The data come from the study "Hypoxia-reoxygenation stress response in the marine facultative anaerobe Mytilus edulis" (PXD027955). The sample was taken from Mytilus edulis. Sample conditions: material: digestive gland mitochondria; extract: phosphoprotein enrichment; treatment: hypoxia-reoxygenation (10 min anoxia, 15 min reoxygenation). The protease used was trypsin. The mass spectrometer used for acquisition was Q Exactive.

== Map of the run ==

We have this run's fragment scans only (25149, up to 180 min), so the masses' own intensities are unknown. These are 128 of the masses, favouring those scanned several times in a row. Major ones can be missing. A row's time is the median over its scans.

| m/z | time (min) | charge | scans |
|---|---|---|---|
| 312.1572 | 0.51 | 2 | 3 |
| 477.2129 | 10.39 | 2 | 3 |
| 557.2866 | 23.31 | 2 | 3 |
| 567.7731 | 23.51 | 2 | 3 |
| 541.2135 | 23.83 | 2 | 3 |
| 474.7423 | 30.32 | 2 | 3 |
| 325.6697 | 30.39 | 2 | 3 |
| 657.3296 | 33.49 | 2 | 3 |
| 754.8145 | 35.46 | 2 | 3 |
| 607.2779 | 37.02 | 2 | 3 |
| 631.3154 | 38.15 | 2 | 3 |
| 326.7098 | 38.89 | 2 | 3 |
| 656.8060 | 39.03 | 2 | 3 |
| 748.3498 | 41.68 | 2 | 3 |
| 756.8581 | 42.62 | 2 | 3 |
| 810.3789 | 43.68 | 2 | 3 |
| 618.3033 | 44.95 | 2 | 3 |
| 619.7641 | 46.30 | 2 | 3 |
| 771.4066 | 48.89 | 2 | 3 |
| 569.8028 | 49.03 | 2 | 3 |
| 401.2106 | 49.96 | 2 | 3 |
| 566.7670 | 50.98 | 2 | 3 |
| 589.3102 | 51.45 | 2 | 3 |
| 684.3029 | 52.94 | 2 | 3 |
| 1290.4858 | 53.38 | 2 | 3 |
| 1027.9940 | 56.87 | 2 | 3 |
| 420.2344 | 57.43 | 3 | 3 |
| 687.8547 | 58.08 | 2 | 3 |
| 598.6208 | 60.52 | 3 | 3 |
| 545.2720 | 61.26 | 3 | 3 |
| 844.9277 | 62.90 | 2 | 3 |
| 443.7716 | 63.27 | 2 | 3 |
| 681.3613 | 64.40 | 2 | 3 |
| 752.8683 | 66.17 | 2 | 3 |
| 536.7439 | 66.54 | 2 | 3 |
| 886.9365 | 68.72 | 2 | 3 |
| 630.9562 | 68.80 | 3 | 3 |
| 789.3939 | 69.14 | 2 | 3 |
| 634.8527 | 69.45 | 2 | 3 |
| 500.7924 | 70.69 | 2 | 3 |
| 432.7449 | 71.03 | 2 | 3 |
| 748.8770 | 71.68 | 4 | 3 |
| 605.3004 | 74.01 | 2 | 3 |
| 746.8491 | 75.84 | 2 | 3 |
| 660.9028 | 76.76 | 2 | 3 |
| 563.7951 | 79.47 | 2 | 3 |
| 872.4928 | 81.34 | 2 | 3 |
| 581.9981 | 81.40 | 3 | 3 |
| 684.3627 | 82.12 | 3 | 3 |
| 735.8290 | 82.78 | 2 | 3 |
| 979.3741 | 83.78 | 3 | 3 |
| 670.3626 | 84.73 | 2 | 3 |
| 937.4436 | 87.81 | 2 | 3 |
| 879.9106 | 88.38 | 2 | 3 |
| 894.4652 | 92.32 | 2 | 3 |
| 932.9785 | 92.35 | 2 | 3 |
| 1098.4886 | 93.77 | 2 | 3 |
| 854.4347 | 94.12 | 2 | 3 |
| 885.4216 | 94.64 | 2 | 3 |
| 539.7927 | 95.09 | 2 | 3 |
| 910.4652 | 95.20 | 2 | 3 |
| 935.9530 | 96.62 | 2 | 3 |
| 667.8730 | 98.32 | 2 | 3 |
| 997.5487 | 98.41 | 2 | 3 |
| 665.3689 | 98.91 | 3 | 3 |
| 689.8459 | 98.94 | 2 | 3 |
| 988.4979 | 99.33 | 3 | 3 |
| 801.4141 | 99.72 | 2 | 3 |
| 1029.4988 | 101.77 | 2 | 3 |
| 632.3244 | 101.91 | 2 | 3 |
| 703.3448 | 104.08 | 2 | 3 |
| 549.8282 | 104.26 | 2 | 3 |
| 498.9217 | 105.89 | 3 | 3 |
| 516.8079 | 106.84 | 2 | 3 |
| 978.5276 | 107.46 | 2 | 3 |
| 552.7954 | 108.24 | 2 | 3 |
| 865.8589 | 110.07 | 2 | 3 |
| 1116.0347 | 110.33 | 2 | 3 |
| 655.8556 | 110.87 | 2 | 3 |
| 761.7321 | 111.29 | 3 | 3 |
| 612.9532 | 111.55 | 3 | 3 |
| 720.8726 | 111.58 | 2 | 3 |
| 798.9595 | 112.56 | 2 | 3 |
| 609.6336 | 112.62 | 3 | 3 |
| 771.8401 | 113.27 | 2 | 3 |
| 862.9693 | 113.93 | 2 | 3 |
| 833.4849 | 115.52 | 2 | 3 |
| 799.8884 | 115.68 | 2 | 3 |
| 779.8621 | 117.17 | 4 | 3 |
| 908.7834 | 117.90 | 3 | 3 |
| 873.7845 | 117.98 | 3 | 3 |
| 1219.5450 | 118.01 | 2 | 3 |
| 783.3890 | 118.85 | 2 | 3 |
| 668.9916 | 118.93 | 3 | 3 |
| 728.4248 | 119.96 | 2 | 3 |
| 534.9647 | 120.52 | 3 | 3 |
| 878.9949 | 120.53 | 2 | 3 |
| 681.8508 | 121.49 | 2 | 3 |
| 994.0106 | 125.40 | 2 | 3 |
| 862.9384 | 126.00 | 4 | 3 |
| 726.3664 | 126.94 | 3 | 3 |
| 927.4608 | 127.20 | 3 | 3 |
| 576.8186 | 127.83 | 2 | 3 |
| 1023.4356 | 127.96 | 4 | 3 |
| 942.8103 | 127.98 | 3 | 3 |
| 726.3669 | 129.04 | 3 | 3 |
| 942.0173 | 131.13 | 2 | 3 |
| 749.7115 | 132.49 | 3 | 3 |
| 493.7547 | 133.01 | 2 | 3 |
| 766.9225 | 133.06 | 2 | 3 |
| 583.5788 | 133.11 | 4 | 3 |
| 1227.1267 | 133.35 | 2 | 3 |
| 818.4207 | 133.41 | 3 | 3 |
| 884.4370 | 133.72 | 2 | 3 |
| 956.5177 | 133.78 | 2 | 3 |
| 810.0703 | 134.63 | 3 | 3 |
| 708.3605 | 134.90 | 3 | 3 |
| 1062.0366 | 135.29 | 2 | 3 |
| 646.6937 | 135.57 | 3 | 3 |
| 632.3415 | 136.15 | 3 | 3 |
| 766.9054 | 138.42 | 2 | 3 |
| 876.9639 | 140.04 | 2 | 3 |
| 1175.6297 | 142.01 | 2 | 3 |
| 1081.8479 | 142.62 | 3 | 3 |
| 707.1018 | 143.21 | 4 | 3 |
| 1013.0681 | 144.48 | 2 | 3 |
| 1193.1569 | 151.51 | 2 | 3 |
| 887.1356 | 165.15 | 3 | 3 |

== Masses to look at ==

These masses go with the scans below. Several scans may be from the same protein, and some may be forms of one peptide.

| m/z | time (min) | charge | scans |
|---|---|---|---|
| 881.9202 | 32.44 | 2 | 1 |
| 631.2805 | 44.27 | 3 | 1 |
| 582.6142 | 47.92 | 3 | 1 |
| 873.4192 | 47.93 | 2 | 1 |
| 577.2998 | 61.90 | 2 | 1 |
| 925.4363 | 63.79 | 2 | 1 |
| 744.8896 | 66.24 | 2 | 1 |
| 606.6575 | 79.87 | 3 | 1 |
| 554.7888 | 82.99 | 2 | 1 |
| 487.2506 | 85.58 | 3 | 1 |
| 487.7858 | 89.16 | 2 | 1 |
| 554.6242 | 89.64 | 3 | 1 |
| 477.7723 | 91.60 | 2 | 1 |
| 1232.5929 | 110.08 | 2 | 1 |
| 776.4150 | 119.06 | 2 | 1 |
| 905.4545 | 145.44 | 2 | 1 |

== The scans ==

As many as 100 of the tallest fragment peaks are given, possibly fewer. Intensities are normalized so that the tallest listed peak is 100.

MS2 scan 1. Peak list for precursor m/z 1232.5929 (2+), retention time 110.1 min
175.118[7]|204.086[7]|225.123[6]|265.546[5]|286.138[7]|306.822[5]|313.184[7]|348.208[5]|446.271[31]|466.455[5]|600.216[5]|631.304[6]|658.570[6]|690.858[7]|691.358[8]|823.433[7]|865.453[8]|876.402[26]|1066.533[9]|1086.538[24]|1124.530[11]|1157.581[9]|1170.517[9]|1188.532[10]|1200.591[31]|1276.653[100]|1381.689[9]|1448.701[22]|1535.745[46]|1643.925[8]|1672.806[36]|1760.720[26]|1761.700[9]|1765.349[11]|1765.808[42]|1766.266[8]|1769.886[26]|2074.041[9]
Best match: FVDGLM[Oxidation]IHSGDPINEYVDTAVR
Confidence in the match: 0.90
Ion assignments:
y(1): 175.12
y(4): 446.27
y(7): 823.43
y(9): 1066.53
y(11): 1276.65
y(13): 1448.70
y(14): 1535.75
y(15): 1672.81
b(11): 1188.53
b(8)-CH4SO: 865.45
b(11)-CH4SO: 1124.53
b(11)-H2O: 1170.52
p-CH4SO^2: 1200.59
internal DGL: 286.14

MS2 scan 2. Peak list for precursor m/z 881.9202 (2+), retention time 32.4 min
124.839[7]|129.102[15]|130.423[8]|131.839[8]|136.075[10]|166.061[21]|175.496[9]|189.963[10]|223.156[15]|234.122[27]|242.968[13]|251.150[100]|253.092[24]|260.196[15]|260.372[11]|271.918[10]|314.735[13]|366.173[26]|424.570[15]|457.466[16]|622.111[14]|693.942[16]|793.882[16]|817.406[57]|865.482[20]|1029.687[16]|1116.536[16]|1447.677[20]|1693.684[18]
Best match: LHDAQQNQEYM[Oxidation]QLK selected as M+1
Confidence in the match: 0.60
Ion assignments:
y(2): 260.20
b(2): 251.15
b(3): 366.17
y(1)-H2O: 129.10
y(12)-CH4SO: 1447.68
a(2): 223.16
imm Y: 136.08

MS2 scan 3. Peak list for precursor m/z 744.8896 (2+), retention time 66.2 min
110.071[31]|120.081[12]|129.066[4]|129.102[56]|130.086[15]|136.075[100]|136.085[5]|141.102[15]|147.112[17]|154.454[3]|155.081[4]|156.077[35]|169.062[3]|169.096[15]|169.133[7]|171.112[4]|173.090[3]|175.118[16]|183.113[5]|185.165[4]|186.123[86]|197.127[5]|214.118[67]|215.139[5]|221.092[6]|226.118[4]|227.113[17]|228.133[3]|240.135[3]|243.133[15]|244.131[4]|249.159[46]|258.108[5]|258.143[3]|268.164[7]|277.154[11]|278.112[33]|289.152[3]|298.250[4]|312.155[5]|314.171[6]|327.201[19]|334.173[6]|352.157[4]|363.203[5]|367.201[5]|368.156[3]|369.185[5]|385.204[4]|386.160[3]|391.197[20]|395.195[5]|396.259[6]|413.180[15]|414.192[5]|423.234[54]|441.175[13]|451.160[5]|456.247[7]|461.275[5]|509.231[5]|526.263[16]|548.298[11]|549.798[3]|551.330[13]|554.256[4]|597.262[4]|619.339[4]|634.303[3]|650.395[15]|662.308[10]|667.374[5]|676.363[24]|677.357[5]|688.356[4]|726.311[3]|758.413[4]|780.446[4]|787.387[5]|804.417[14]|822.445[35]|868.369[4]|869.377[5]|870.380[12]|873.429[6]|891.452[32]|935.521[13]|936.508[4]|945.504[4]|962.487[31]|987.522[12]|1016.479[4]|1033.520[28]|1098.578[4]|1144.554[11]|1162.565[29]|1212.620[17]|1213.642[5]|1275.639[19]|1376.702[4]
Best match: NVIEAASQGASNSIK
Confidence in the match: 0.99
Ion assignments:
y(1): 147.11
y(4): 461.28
y(5): 548.30
y(6): 619.34
y(7): 676.36
y(8): 804.42
y(9): 891.45
y(10): 962.49
y(11): 1033.52
y(12): 1162.57
y(13): 1275.64
b(2): 214.12
b(3): 327.20
b(4): 456.25
y(1)-H2O: 129.10
y(1)-NH3: 130.09
y(8)-NH3: 787.39
y(9)-H2O: 873.43
y(12)-H2O: 1144.55
a(2): 186.12
internal IEA: 314.17
internal IEAA: 385.20

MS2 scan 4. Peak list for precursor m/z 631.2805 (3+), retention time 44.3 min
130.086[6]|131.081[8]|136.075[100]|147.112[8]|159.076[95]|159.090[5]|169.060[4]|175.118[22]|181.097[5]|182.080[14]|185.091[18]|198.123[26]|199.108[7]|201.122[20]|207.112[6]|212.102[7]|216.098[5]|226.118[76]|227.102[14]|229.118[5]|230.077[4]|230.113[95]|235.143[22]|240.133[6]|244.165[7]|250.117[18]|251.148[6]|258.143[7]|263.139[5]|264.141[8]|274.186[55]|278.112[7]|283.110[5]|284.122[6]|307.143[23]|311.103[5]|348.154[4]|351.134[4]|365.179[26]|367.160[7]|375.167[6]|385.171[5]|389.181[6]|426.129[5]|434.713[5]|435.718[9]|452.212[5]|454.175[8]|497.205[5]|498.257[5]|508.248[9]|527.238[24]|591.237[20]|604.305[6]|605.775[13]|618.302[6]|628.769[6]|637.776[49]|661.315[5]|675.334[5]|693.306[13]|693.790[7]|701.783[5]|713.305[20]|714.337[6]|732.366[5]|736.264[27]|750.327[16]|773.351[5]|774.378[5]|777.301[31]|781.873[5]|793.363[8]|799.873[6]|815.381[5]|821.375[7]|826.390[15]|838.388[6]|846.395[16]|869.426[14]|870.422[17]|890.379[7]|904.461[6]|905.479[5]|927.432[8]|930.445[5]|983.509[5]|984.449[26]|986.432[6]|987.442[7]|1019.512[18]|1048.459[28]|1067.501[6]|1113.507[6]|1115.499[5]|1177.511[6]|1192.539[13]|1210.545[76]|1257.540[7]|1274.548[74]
Best match: TGAYPQPEGTLGEHM[Oxidation]C[Carbamidomethyl]K
Confidence in the match: 0.99
Ion assignments:
y(1): 147.11
y(2): 307.14
y(3): 454.18
y(4): 591.24
y(6): 777.30
y(7): 890.38
y(9): 1048.46
y(10): 1177.51
y(11): 1274.55
y(11)^2: 637.78
y(13)^2: 750.33
b(2): 159.08
b(3): 230.11
b(15)^2: 793.36
y(1)-NH3: 130.09
y(4)-CH4SO: 527.24
y(6)-CH4SO: 713.31
y(7)-CH4SO: 826.39
y(8)-CH4SO: 927.43
y(11)-CH4SO: 1210.55
y(11)-NH3: 1257.54
y(11)-CH4SO^2: 605.78
y(11)-H2O^2: 628.77
y(12)-NH3^2: 693.31
b(3)-H2O: 212.10
b(4)-H2O: 375.17
b(10)-H2O: 984.45
a(2): 131.08
internal PQ-CO: 198.12
internal PE-CO: 199.11
internal PQ: 226.12
internal PE: 227.10
internal PEG: 284.12
internal PEGT: 385.17
internal YPQ: 389.18
internal PQPE: 452.21
internal PEGTL: 498.26
imm Y: 136.08

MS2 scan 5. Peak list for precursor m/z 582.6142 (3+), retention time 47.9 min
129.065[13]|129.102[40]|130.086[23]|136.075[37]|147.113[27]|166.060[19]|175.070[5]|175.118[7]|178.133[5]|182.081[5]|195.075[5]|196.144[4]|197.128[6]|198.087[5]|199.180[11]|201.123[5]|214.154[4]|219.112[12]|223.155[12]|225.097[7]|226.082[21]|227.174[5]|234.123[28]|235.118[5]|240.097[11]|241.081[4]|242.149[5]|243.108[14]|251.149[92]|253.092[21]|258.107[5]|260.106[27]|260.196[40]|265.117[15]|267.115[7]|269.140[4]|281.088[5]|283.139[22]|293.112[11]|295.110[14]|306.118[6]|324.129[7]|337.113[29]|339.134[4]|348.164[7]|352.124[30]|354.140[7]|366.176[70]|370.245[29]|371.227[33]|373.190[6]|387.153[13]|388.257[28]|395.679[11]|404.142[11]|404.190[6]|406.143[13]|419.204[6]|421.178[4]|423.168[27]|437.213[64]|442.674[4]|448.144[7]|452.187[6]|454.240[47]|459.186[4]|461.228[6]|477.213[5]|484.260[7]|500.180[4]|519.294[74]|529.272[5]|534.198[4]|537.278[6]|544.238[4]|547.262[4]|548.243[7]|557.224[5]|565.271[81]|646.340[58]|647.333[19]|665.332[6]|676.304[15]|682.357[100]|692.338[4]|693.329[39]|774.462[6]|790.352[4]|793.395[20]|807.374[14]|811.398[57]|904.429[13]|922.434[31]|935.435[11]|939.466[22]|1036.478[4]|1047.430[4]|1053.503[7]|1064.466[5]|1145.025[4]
Best match: LHDAQQNQEYMQLK
Confidence in the match: 0.99
Ion assignments:
y(1): 147.11
y(2): 260.20
y(3): 388.26
y(4): 519.29
y(5): 682.36
y(6): 811.40
y(7): 939.47
y(8): 1053.50
b(2): 251.15
b(3): 366.18
b(4): 437.21
b(4)^2: 219.11
b(5): 565.27
b(5)^2: 283.14
b(6): 693.33
b(7): 807.37
b(7)^2: 404.19
b(8): 935.44
b(9): 1064.47
y(1)-H2O: 129.10
y(1)-NH3: 130.09
y(3)-H2O: 370.25
y(3)-NH3: 371.23
y(5)-NH3: 665.33
y(6)-H2O: 793.40
y(7)-NH3: 922.43
y(7)-H2O^2: 461.23
y(8)-NH3: 1036.48
b(3)-H2O: 348.16
b(4)-H2O: 419.20
b(5)-H2O: 547.26
b(5)-NH3: 548.24
b(6)-NH3: 676.30
b(7)-NH3: 790.35
b(7)-NH3^2: 395.68
a(2): 223.16
a(5): 537.28
internal QL-CO: 214.15
internal HD-CO: 225.10
internal QE-H2O: 240.10
internal QL: 242.15
internal QN: 243.11
internal HD: 253.09
internal QE: 258.11
internal MQ: 260.11
internal EY-CO: 265.12
internal YM-CO: 267.12
internal EY: 293.11
internal YM: 295.11
internal HDA: 324.13
internal MQL: 373.19
internal YMQ: 423.17
internal HDAQ: 452.19
imm Y: 136.08

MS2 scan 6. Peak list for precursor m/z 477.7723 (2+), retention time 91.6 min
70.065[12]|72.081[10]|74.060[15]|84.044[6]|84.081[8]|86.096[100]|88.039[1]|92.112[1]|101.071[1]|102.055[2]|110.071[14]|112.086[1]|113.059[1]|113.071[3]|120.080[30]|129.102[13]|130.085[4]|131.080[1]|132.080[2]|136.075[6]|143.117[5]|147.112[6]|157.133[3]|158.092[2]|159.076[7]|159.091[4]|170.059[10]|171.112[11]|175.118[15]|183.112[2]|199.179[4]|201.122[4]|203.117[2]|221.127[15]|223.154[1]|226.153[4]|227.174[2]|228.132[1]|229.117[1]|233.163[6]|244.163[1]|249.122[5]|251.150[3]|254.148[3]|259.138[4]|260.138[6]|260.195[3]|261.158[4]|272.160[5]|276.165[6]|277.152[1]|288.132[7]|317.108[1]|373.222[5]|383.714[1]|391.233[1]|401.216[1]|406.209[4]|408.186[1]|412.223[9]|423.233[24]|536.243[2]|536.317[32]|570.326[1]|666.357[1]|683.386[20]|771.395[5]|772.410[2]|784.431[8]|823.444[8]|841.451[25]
Best match: LGTFLFTR
Confidence in the match: 0.99
Ion assignments:
y(1): 175.12
y(2): 276.17
y(3): 423.23
y(4): 536.32
y(5): 683.39
y(6): 784.43
y(7): 841.45
b(2): 171.11
b(3): 272.16
y(1)-NH3: 158.09
y(2)-NH3: 259.14
y(3)-NH3: 406.21
y(5)-NH3: 666.36
y(6)-H2O^2: 383.71
y(7)-H2O: 823.44
y(7)-H2O^2: 412.22
b(3)-H2O: 254.15
b(4)-H2O: 401.22
a(2): 143.12
a(3): 244.16
internal GT-CO: 131.08
internal GT: 159.08
internal TF-CO: 221.13
internal FL-CO: 233.16
internal TF: 249.12
internal FL: 261.16
imm T: 74.06
imm L/I: 86.10
imm R-NH3: 112.09
imm F: 120.08

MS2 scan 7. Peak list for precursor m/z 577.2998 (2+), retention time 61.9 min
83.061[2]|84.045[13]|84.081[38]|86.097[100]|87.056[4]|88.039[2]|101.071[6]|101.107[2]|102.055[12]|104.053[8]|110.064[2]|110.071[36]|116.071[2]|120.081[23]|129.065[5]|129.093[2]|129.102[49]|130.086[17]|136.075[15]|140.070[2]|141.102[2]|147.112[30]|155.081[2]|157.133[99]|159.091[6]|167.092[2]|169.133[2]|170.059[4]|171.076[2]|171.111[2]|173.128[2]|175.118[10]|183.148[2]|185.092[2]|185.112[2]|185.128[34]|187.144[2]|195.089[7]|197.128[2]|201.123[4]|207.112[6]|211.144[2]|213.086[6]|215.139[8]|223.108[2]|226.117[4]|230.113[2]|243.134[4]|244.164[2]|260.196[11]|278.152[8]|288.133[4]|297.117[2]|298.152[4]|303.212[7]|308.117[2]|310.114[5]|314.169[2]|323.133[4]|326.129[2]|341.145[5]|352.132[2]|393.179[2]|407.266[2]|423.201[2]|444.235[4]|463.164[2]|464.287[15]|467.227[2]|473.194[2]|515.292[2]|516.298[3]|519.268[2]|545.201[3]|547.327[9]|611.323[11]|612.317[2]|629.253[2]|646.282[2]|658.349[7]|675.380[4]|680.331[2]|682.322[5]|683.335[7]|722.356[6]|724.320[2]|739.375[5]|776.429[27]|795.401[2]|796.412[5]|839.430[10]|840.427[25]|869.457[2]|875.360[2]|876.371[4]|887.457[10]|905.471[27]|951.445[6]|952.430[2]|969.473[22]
Best match: ALETQM[Oxidation]GFLK
Confidence in the match: 0.99
Ion assignments:
y(1): 147.11
y(2): 260.20
y(3): 407.27
y(4): 464.29
y(5): 611.32
y(6): 739.38
y(7): 840.43
y(8): 969.47
b(2): 185.13
b(3): 314.17
y(1)-H2O: 129.10
y(1)-NH3: 130.09
y(6)-CH4SO: 675.38
y(6)-NH3: 722.36
y(7)-CH4SO: 776.43
y(8)-CH4SO: 905.47
y(8)-H2O: 951.45
y(8)-NH3: 952.43
b(7)-CH4SO: 683.34
a(2): 157.13
internal LE-CO: 215.14
internal TQ: 230.11
internal LE: 243.13
internal M[Oxidation]GF: 352.13
imm E-H2O: 84.05
imm K-NH3: 84.08
imm L/I: 86.10
imm Q: 101.07
imm K: 101.11
imm E: 102.06
imm M: 104.05
imm F: 120.08

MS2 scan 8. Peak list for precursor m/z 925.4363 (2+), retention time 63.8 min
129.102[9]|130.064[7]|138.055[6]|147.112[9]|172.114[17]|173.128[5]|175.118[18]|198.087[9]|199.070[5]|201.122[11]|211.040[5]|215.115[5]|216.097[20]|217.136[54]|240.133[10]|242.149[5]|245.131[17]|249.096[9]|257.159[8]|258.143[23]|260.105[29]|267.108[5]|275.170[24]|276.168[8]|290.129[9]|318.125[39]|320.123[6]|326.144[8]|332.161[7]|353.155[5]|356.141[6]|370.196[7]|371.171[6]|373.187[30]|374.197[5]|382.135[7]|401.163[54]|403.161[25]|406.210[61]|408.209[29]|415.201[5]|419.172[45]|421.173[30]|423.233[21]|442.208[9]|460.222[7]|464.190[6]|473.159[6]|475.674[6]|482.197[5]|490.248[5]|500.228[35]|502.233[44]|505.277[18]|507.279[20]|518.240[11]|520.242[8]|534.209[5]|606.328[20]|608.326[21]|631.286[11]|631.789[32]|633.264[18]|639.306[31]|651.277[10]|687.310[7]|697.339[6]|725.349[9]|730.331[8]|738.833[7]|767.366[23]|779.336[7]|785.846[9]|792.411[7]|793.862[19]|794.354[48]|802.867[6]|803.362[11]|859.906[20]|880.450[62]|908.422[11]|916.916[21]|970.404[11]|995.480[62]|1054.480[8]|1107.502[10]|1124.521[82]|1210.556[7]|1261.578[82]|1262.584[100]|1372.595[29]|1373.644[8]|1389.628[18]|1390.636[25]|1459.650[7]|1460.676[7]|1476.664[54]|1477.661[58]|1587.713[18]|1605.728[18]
Best match: MIQSQHEDLQSEFTR selected as M+1
Confidence in the match: 0.99
Ion assignments:
y(1): 175.12
y(2): 276.17
y(3): 423.23
y(5): 639.31
y(6): 767.37
y(7): 880.45
y(8): 995.48
y(9): 1124.52
y(10): 1261.58
y(10)^2: 631.29
y(11): 1389.63
y(12): 1476.66
y(12)^2: 738.83
y(13)^2: 802.87
b(2): 245.13
b(3): 373.19
b(4): 460.22
b(6): 725.35
b(10): 1210.56
y(3)-NH3: 406.21
y(9)-NH3: 1107.50
y(11)-NH3: 1372.60
y(12)-NH3: 1459.65
y(12)-NH3^2: 730.33
y(13)-NH3: 1587.71
y(13)-H2O^2: 793.86
y(13)-NH3^2: 794.35
b(4)-H2O: 442.21
a(2): 217.14
a(6): 697.34
internal QS-H2O: 198.09
internal QS: 216.10
internal IQ: 242.15
internal HE-H2O: 249.10
internal HE: 267.11
internal SQH: 353.16
internal HED: 382.14
internal SQHE: 482.20
y(10)^2 M+1: 631.79
y(13)^2 M+1: 803.36
y(10) M+1: 1262.58
y(11) M+1: 1390.64
y(12) M+1: 1477.66

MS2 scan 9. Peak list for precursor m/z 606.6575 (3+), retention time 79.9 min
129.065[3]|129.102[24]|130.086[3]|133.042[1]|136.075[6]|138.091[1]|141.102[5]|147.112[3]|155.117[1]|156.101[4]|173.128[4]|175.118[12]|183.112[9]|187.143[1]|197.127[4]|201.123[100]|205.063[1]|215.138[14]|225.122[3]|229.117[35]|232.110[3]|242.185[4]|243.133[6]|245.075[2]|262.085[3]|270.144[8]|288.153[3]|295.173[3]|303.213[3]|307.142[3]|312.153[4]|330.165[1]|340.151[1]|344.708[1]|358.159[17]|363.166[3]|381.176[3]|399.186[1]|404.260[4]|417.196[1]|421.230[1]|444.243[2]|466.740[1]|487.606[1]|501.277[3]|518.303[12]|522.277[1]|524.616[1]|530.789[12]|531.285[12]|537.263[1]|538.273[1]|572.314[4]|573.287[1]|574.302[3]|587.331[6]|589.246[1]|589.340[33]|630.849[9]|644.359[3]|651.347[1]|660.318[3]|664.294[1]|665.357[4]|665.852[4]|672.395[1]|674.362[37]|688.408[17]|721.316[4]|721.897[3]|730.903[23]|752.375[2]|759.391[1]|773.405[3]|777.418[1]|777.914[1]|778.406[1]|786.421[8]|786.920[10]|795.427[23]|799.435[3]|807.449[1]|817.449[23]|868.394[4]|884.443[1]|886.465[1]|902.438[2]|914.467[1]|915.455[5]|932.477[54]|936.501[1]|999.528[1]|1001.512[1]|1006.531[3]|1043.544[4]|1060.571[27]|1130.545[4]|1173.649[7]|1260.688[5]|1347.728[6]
Best match: DLEISSLKDEVANTKR
Confidence in the match: 0.99
Ion assignments:
y(1): 175.12
y(2): 303.21
y(3): 404.26
y(4): 518.30
y(5): 589.34
y(5)^2: 295.17
y(6): 688.41
y(6)^2: 344.71
y(7): 817.45
y(8): 932.48
y(8)^2: 466.74
y(9): 1060.57
y(9)^2: 530.79
y(10): 1173.65
y(10)^2: 587.33
y(11): 1260.69
y(11)^2: 630.85
y(12): 1347.73
y(12)^2: 674.36
y(13)^2: 730.90
y(13)^3: 487.61
y(14)^2: 795.43
b(2): 229.12
b(3): 358.16
b(9): 1001.51
b(10): 1130.55
y(4)-NH3: 501.28
y(5)-NH3: 572.31
y(7)-H2O: 799.44
y(8)-H2O: 914.47
y(8)-NH3: 915.46
y(9)-NH3: 1043.54
y(9)-NH3^2: 522.28
y(12)-H2O^2: 665.36
y(12)-NH3^2: 665.85
y(13)-H2O^2: 721.90
y(14)-H2O^2: 786.42
y(14)-NH3^2: 786.92
b(3)-H2O: 340.15
a(2): 201.12
a(3): 330.17
internal LE-CO: 215.14
internal LE-H2O: 225.12
internal LK: 242.19
internal LE: 243.13
internal DE: 245.08
internal ISS-H2O: 270.14
internal ISS: 288.15
internal EISS: 417.20
internal SLKD: 444.24

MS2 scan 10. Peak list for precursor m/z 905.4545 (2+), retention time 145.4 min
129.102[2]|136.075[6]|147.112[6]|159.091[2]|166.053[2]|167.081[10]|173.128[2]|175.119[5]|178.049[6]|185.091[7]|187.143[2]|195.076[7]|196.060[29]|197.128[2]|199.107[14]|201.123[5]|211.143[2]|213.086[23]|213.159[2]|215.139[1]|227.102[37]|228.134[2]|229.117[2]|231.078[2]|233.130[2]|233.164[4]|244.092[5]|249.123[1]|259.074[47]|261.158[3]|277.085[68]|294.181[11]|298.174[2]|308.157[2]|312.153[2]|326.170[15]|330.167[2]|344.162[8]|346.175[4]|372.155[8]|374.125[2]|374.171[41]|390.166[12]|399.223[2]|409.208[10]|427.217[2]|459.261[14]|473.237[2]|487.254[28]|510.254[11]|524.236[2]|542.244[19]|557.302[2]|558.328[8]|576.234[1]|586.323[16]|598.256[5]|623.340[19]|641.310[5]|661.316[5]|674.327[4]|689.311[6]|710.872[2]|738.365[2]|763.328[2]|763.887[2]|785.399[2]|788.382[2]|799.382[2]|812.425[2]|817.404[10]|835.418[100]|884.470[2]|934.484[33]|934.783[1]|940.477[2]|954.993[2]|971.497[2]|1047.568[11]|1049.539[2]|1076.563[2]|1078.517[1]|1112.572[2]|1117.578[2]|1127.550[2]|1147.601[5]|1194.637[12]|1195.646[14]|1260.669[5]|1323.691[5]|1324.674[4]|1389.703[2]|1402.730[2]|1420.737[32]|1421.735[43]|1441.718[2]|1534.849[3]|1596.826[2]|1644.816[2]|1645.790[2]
Best match: EM[Oxidation]IPEFIVPDLTDFK
Confidence in the match: 0.99
Ion assignments:
y(1): 147.11
y(2): 294.18
y(3): 409.21
y(4): 510.25
y(5): 623.34
y(6): 738.37
y(7): 835.42
y(8): 934.48
y(9): 1047.57
y(10): 1194.64
y(11): 1323.69
y(12): 1420.74
y(12)^2: 710.87
b(2): 277.09
b(3): 390.17
b(6): 763.33
y(1)-H2O: 129.10
y(7)-H2O: 817.40
y(12)-H2O: 1402.73
b(2)-CH4SO: 213.09
b(2)-H2O: 259.07
b(3)-CH4SO: 326.17
b(3)-H2O: 372.16
b(5)-H2O: 598.26
b(14)-H2O: 1645.79
internal LT-CO: 187.14
internal VP: 197.13
internal PE-CO: 199.11
internal DL-CO: 201.12
internal IP: 211.14
internal IV: 213.16
internal LT: 215.14
internal PE: 227.10
internal DL: 229.12
internal FI-CO: 233.16
internal FI: 261.16
internal VPD: 312.15
internal DLT: 330.17
internal PEF: 374.17
internal PDLT: 427.22
internal IPEF: 487.25
internal PDLTD: 542.24
internal PEFIV: 586.32
internal PDLTDF: 689.31
y(10) M+1: 1195.65
y(12) M+1: 1421.74

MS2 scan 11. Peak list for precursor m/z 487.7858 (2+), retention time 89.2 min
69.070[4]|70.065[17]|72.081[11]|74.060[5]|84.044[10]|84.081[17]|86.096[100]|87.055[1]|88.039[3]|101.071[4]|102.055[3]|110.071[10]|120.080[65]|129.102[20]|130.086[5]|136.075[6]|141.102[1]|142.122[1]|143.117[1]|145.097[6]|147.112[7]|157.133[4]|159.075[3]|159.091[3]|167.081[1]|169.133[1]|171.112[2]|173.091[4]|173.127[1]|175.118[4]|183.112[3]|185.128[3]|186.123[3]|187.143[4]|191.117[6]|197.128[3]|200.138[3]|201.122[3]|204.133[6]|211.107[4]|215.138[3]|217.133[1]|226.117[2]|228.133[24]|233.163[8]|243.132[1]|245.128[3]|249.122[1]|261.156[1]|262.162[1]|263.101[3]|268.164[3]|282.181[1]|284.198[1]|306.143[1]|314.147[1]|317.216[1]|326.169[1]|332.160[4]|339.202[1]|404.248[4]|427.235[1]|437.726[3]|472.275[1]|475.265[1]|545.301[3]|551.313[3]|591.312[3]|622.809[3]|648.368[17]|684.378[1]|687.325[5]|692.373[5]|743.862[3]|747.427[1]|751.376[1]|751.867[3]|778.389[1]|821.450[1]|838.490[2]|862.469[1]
Best match: LNVPFSLGK
Confidence in the match: 0.99
Ion assignments:
y(1): 147.11
y(2): 204.13
y(3): 317.22
y(4): 404.25
y(5): 551.31
y(6): 648.37
b(2): 228.13
y(1)-H2O: 129.10
y(1)-NH3: 130.09
y(2)-H2O: 186.12
b(2)-NH3: 211.11
a(2): 200.14
internal LG-CO: 143.12
internal VP-CO: 169.13
internal LG: 171.11
internal SL-CO: 173.13
internal SL-H2O: 183.11
internal VP: 197.13
internal SL: 201.12
internal PF-CO: 217.13
internal PF: 245.13
internal PFS-H2O: 314.15
internal PFS: 332.16
imm P: 70.07
imm V: 72.08
imm K-NH3: 84.08
imm L/I: 86.10
imm N: 87.06
imm F: 120.08

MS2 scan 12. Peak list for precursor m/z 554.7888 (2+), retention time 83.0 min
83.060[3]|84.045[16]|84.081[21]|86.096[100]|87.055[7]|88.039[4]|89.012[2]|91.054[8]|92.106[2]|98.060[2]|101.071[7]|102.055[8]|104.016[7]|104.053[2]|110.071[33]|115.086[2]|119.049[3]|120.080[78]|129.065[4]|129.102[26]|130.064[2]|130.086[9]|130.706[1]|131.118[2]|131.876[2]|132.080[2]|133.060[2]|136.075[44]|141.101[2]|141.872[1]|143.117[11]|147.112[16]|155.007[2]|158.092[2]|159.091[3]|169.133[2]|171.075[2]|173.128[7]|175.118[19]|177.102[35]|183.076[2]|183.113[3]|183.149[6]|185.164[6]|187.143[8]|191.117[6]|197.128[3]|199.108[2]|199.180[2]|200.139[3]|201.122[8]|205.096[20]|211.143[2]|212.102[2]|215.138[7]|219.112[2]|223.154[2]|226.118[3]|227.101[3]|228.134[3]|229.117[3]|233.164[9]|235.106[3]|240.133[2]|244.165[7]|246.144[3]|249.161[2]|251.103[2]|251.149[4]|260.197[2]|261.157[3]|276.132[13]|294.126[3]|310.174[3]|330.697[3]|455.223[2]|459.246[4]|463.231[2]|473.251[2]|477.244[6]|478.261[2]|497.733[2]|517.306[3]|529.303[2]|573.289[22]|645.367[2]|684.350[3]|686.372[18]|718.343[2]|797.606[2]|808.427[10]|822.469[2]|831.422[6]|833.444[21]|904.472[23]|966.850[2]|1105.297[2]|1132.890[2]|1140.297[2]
Best match: GFAFINFHR
Confidence in the match: 0.99
Ion assignments:
y(1): 175.12
y(3): 459.25
y(4): 573.29
y(5): 686.37
y(6): 833.44
y(7): 904.47
b(2): 205.10
b(3): 276.13
y(1)-NH3: 158.09
a(2): 177.10
internal FA-CO: 191.12
internal IN-CO: 200.14
internal FA: 219.11
internal IN: 228.13
internal FI-CO: 233.16
internal FI: 261.16
imm L/I: 86.10
imm N: 87.06
imm H: 110.07
imm F: 120.08

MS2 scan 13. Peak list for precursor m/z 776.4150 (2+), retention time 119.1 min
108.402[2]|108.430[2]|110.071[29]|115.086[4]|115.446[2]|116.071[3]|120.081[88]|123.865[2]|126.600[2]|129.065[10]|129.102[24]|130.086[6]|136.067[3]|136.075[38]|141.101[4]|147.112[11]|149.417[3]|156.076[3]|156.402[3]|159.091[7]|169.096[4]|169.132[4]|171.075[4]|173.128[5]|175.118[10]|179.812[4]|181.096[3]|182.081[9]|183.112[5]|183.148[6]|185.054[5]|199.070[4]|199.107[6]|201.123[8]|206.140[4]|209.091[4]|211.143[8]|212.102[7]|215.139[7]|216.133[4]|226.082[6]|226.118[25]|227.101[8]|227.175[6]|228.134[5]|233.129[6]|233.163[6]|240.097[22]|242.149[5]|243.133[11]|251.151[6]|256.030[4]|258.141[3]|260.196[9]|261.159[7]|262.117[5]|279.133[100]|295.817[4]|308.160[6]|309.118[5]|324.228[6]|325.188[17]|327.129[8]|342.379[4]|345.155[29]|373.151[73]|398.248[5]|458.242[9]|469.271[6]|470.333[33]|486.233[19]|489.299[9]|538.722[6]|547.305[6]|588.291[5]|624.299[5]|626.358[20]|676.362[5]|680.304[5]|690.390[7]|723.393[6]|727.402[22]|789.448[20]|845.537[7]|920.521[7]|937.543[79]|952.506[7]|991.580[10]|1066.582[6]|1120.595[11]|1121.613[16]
Best match: [Gln->pyro-Glu]-QNFLEPLTHLQTK
Confidence in the match: 0.99
Ion assignments:
y(1): 147.11
y(4): 489.30
y(5): 626.36
y(6): 727.40
y(8): 937.54
y(8)^2: 469.27
y(9): 1066.58
b(2): 226.08
b(3): 373.15
b(4): 486.23
y(1)-H2O: 129.10
y(1)-NH3: 130.09
y(8)-NH3: 920.52
a(3): 345.16
internal PLTHLQ: 690.39
imm H: 110.07
imm F: 120.08

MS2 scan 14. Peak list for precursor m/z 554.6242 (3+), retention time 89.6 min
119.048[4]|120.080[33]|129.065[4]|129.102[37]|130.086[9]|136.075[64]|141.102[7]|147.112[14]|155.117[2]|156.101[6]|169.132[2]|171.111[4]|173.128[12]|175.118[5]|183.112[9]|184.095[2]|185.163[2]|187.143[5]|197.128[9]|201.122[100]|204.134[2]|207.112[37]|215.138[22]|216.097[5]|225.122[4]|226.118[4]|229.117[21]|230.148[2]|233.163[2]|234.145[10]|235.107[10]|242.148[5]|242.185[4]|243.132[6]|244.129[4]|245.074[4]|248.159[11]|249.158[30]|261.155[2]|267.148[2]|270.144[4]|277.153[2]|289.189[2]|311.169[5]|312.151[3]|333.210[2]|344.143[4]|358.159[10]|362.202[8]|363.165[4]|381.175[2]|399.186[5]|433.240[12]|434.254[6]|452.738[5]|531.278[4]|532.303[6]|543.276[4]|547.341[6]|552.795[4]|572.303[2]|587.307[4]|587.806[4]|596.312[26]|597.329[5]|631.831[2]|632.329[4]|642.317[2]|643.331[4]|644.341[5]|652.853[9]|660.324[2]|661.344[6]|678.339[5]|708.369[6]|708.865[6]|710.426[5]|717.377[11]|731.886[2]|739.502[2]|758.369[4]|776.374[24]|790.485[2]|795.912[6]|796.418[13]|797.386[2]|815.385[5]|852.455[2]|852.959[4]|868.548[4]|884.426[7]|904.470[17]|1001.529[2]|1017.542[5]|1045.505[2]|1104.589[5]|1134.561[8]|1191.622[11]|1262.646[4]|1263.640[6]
Against scan 9, the neutral mass is about 156.10 Da lighter. The peaks in common include scan 9's b(2) and b(3). Moved by the same mass: that scan's y(2) to 147.11 (y(1) here), y(3) to 248.16 (y(2) here), y(4) to 362.20 (y(3) here), y(5) to 433.24 (y(4) here), y(6) to 532.30 (y(5) here).
Best match: DLEISSLKDEVANTK
Confidence in the match: 0.99
Ion assignments:
y(1): 147.11
y(2): 248.16
y(3): 362.20
y(4): 433.24
y(5): 532.30
y(6): 661.34
y(7): 776.37
y(8): 904.47
y(8)^2: 452.74
y(9): 1017.54
y(10): 1104.59
y(10)^2: 552.80
y(11): 1191.62
y(11)^2: 596.31
y(12)^2: 652.85
y(13)^2: 717.38
b(2): 229.12
b(3): 358.16
b(14)^2: 758.37
y(1)-H2O: 129.10
y(1)-NH3: 130.09
y(2)-H2O: 230.15
y(6)-H2O: 643.33
y(11)-H2O^2: 587.31
y(11)-NH3^2: 587.81
y(12)-NH3^2: 644.34
y(13)-H2O^2: 708.37
y(13)-NH3^2: 708.87
b(12)-NH3^2: 642.32
a(2): 201.12
internal VA: 171.11
internal LE-CO: 215.14
internal NT: 216.10
internal LE-H2O: 225.12
internal LK: 242.19
internal LE: 243.13
internal KD: 244.13
internal DE: 245.07
internal DEV: 344.14

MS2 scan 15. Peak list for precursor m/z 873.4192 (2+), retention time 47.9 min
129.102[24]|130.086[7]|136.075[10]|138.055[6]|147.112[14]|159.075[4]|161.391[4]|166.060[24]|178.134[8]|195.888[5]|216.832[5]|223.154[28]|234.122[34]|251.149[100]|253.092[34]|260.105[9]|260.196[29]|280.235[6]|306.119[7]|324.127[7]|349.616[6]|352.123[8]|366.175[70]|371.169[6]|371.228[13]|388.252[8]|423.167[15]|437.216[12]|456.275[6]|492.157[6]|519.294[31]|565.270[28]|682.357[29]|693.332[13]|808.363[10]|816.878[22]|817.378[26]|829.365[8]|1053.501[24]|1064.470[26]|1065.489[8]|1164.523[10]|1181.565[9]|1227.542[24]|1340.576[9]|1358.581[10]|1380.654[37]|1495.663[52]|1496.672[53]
The same neutral mass as scan 5, at another charge and at about the same time. The peaks in common include that scan's b(6), b(9), y(1), y(2), y(3), y(4), y(5) and y(8).
Best match: LHDAQQNQEYMQLK
Confidence in the match: 0.99
Ion assignments:
y(1): 147.11
y(2): 260.20
y(3): 388.25
y(4): 519.29
y(5): 682.36
y(8): 1053.50
y(9): 1181.57
y(11): 1380.65
y(12): 1495.66
y(13)^2: 816.88
b(2): 251.15
b(3): 366.18
b(4): 437.22
b(5): 565.27
b(6): 693.33
b(9): 1064.47
b(10): 1227.54
b(11): 1358.58
y(1)-H2O: 129.10
y(1)-NH3: 130.09
y(3)-NH3: 371.23
y(9)-NH3: 1164.52
y(13)-NH3^2: 808.36
b(11)-H2O: 1340.58
a(2): 223.15
internal HD: 253.09
internal MQ: 260.11
internal HDA: 324.13
internal QQN: 371.17
internal YMQ: 423.17
imm Y: 136.08
y(13)^2 M+1: 817.38
y(12) M+1: 1496.67

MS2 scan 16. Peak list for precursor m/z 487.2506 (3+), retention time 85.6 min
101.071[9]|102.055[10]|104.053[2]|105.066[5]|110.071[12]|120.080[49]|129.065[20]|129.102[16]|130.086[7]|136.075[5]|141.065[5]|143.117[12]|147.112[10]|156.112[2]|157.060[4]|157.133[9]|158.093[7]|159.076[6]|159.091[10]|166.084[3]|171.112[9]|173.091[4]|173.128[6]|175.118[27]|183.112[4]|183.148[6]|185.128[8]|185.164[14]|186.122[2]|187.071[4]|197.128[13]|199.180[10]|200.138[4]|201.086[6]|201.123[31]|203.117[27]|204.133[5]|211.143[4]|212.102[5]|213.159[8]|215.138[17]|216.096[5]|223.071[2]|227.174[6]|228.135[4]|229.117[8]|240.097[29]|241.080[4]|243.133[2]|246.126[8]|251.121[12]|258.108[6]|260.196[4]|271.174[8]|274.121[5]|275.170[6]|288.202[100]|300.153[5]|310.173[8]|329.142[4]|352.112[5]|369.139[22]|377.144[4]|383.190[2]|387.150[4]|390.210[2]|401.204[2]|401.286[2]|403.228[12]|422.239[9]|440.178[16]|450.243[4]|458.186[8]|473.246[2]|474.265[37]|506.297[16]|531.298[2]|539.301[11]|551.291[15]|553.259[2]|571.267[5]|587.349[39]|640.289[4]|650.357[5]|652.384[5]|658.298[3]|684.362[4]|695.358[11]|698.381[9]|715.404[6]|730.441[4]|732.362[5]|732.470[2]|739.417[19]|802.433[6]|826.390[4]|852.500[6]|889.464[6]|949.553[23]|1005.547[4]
Best match: EQEALSSQLADLR
Confidence in the match: 0.99
Ion assignments:
y(1): 175.12
y(2): 288.20
y(3): 403.23
y(4): 474.27
y(5): 587.35
y(6): 715.40
y(7): 802.43
y(8): 889.46
b(2): 258.11
b(3): 387.15
b(4): 458.19
b(5): 571.27
b(6): 658.30
y(1)-NH3: 158.09
y(2)-NH3: 271.17
y(6)-NH3: 698.38
b(2)-H2O: 240.10
b(2)-NH3: 241.08
b(3)-H2O: 369.14
b(4)-H2O: 440.18
b(5)-H2O: 553.26
b(6)-H2O: 640.29
a(1): 102.06
internal LAD: 300.15
internal QEA: 329.14
internal EALS: 401.20
imm Q: 101.07
Further peaks fit a co-eluting peptide: VLAVEPLSINLHR (3+), giving b(2) 213.16, y(4) 539.30, y(5) 652.38, y(6) 739.42, y(7) 852.50, y(8) 949.55

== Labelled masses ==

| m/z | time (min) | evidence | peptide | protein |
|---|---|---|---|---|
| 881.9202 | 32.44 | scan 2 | LHDAQQNQEYM[Oxidation]QLK selected as M+1 (uncertain) | GOLIM4 (A0A8S3RPS2), if the peptide is right |
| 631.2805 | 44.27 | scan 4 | TGAYPQPEGTLGEHM[Oxidation]C[Carbamidomethyl]K | SH3GL (A0A8S3STT7) |
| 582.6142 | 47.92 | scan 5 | LHDAQQNQEYMQLK | GOLIM4 (A0A8S3RPS2) |
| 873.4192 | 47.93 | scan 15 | LHDAQQNQEYMQLK | GOLIM4 (A0A8S3RPS2) |
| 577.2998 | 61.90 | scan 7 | ALETQM[Oxidation]GFLK | GOLIM4 (A0A8S3RPS2) |
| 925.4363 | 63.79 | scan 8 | MIQSQHEDLQSEFTR selected as M+1 | GOLIM4 (A0A8S3RPS2) |
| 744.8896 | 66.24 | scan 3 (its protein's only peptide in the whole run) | NVIEAASQGASNSIK | SLC28A (A0A8S3TF34) (rests on one peptide) |
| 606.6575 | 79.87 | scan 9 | DLEISSLKDEVANTKR | GOLIM4 (A0A8S3RPS2) |
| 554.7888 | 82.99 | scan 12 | GFAFINFHR | Eukaryotic translation initiation factor 3 subunit G (A0A8S3T8U1) |
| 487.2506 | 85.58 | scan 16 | EQEALSSQLADLR | GOLIM4 (A0A8S3RPS2) |
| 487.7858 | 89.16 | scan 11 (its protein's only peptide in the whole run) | LNVPFSLGK | Uncharacterized protein (A0A8S3UTW2) (rests on one peptide) |
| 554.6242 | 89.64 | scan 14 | DLEISSLKDEVANTK | GOLIM4 (A0A8S3RPS2) |
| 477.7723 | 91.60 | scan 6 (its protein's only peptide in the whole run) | LGTFLFTR | Cytochrome c-b,Cytochrome c, somatic B,Cytochrome c, testis-specific,Cytochrome c,Cytochrome c 2,Cytochrome c, somatic,Cytochrome c iso-1/iso-2,Cytochrome c-2,Cytochrome c, somatic A (A0A8S3SRS5) (rests on one peptide) |
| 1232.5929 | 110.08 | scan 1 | FVDGLM[Oxidation]IHSGDPINEYVDTAVR | 40S ribosomal protein S3 (A0A8S3UUA7) |
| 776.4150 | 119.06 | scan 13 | [Gln->pyro-Glu]-QNFLEPLTHLQTK | SH3GL (A0A8S3STT7) |
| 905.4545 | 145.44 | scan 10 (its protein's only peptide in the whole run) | EM[Oxidation]IPEFIVPDLTDFK | MRPL41 (A0A8S3PQF6) (rests on one peptide) |

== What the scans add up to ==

- Scans 4 and 13: 2 peptides of SH3GL (MEDL_37061, A0A8S3STT7). These scans cover residues 83-99 and 137-149 of its 371 residues.
- Scans 5, 7, 8, 9, 14, 15 and 16: 6 peptides of GOLIM4 (MEDL_21314, A0A8S3RPS2). These scans cover residues 48-60, 90-104, 118-131, 135-150 and 255-264 of its 599 residues. Scan 2 may belong here too.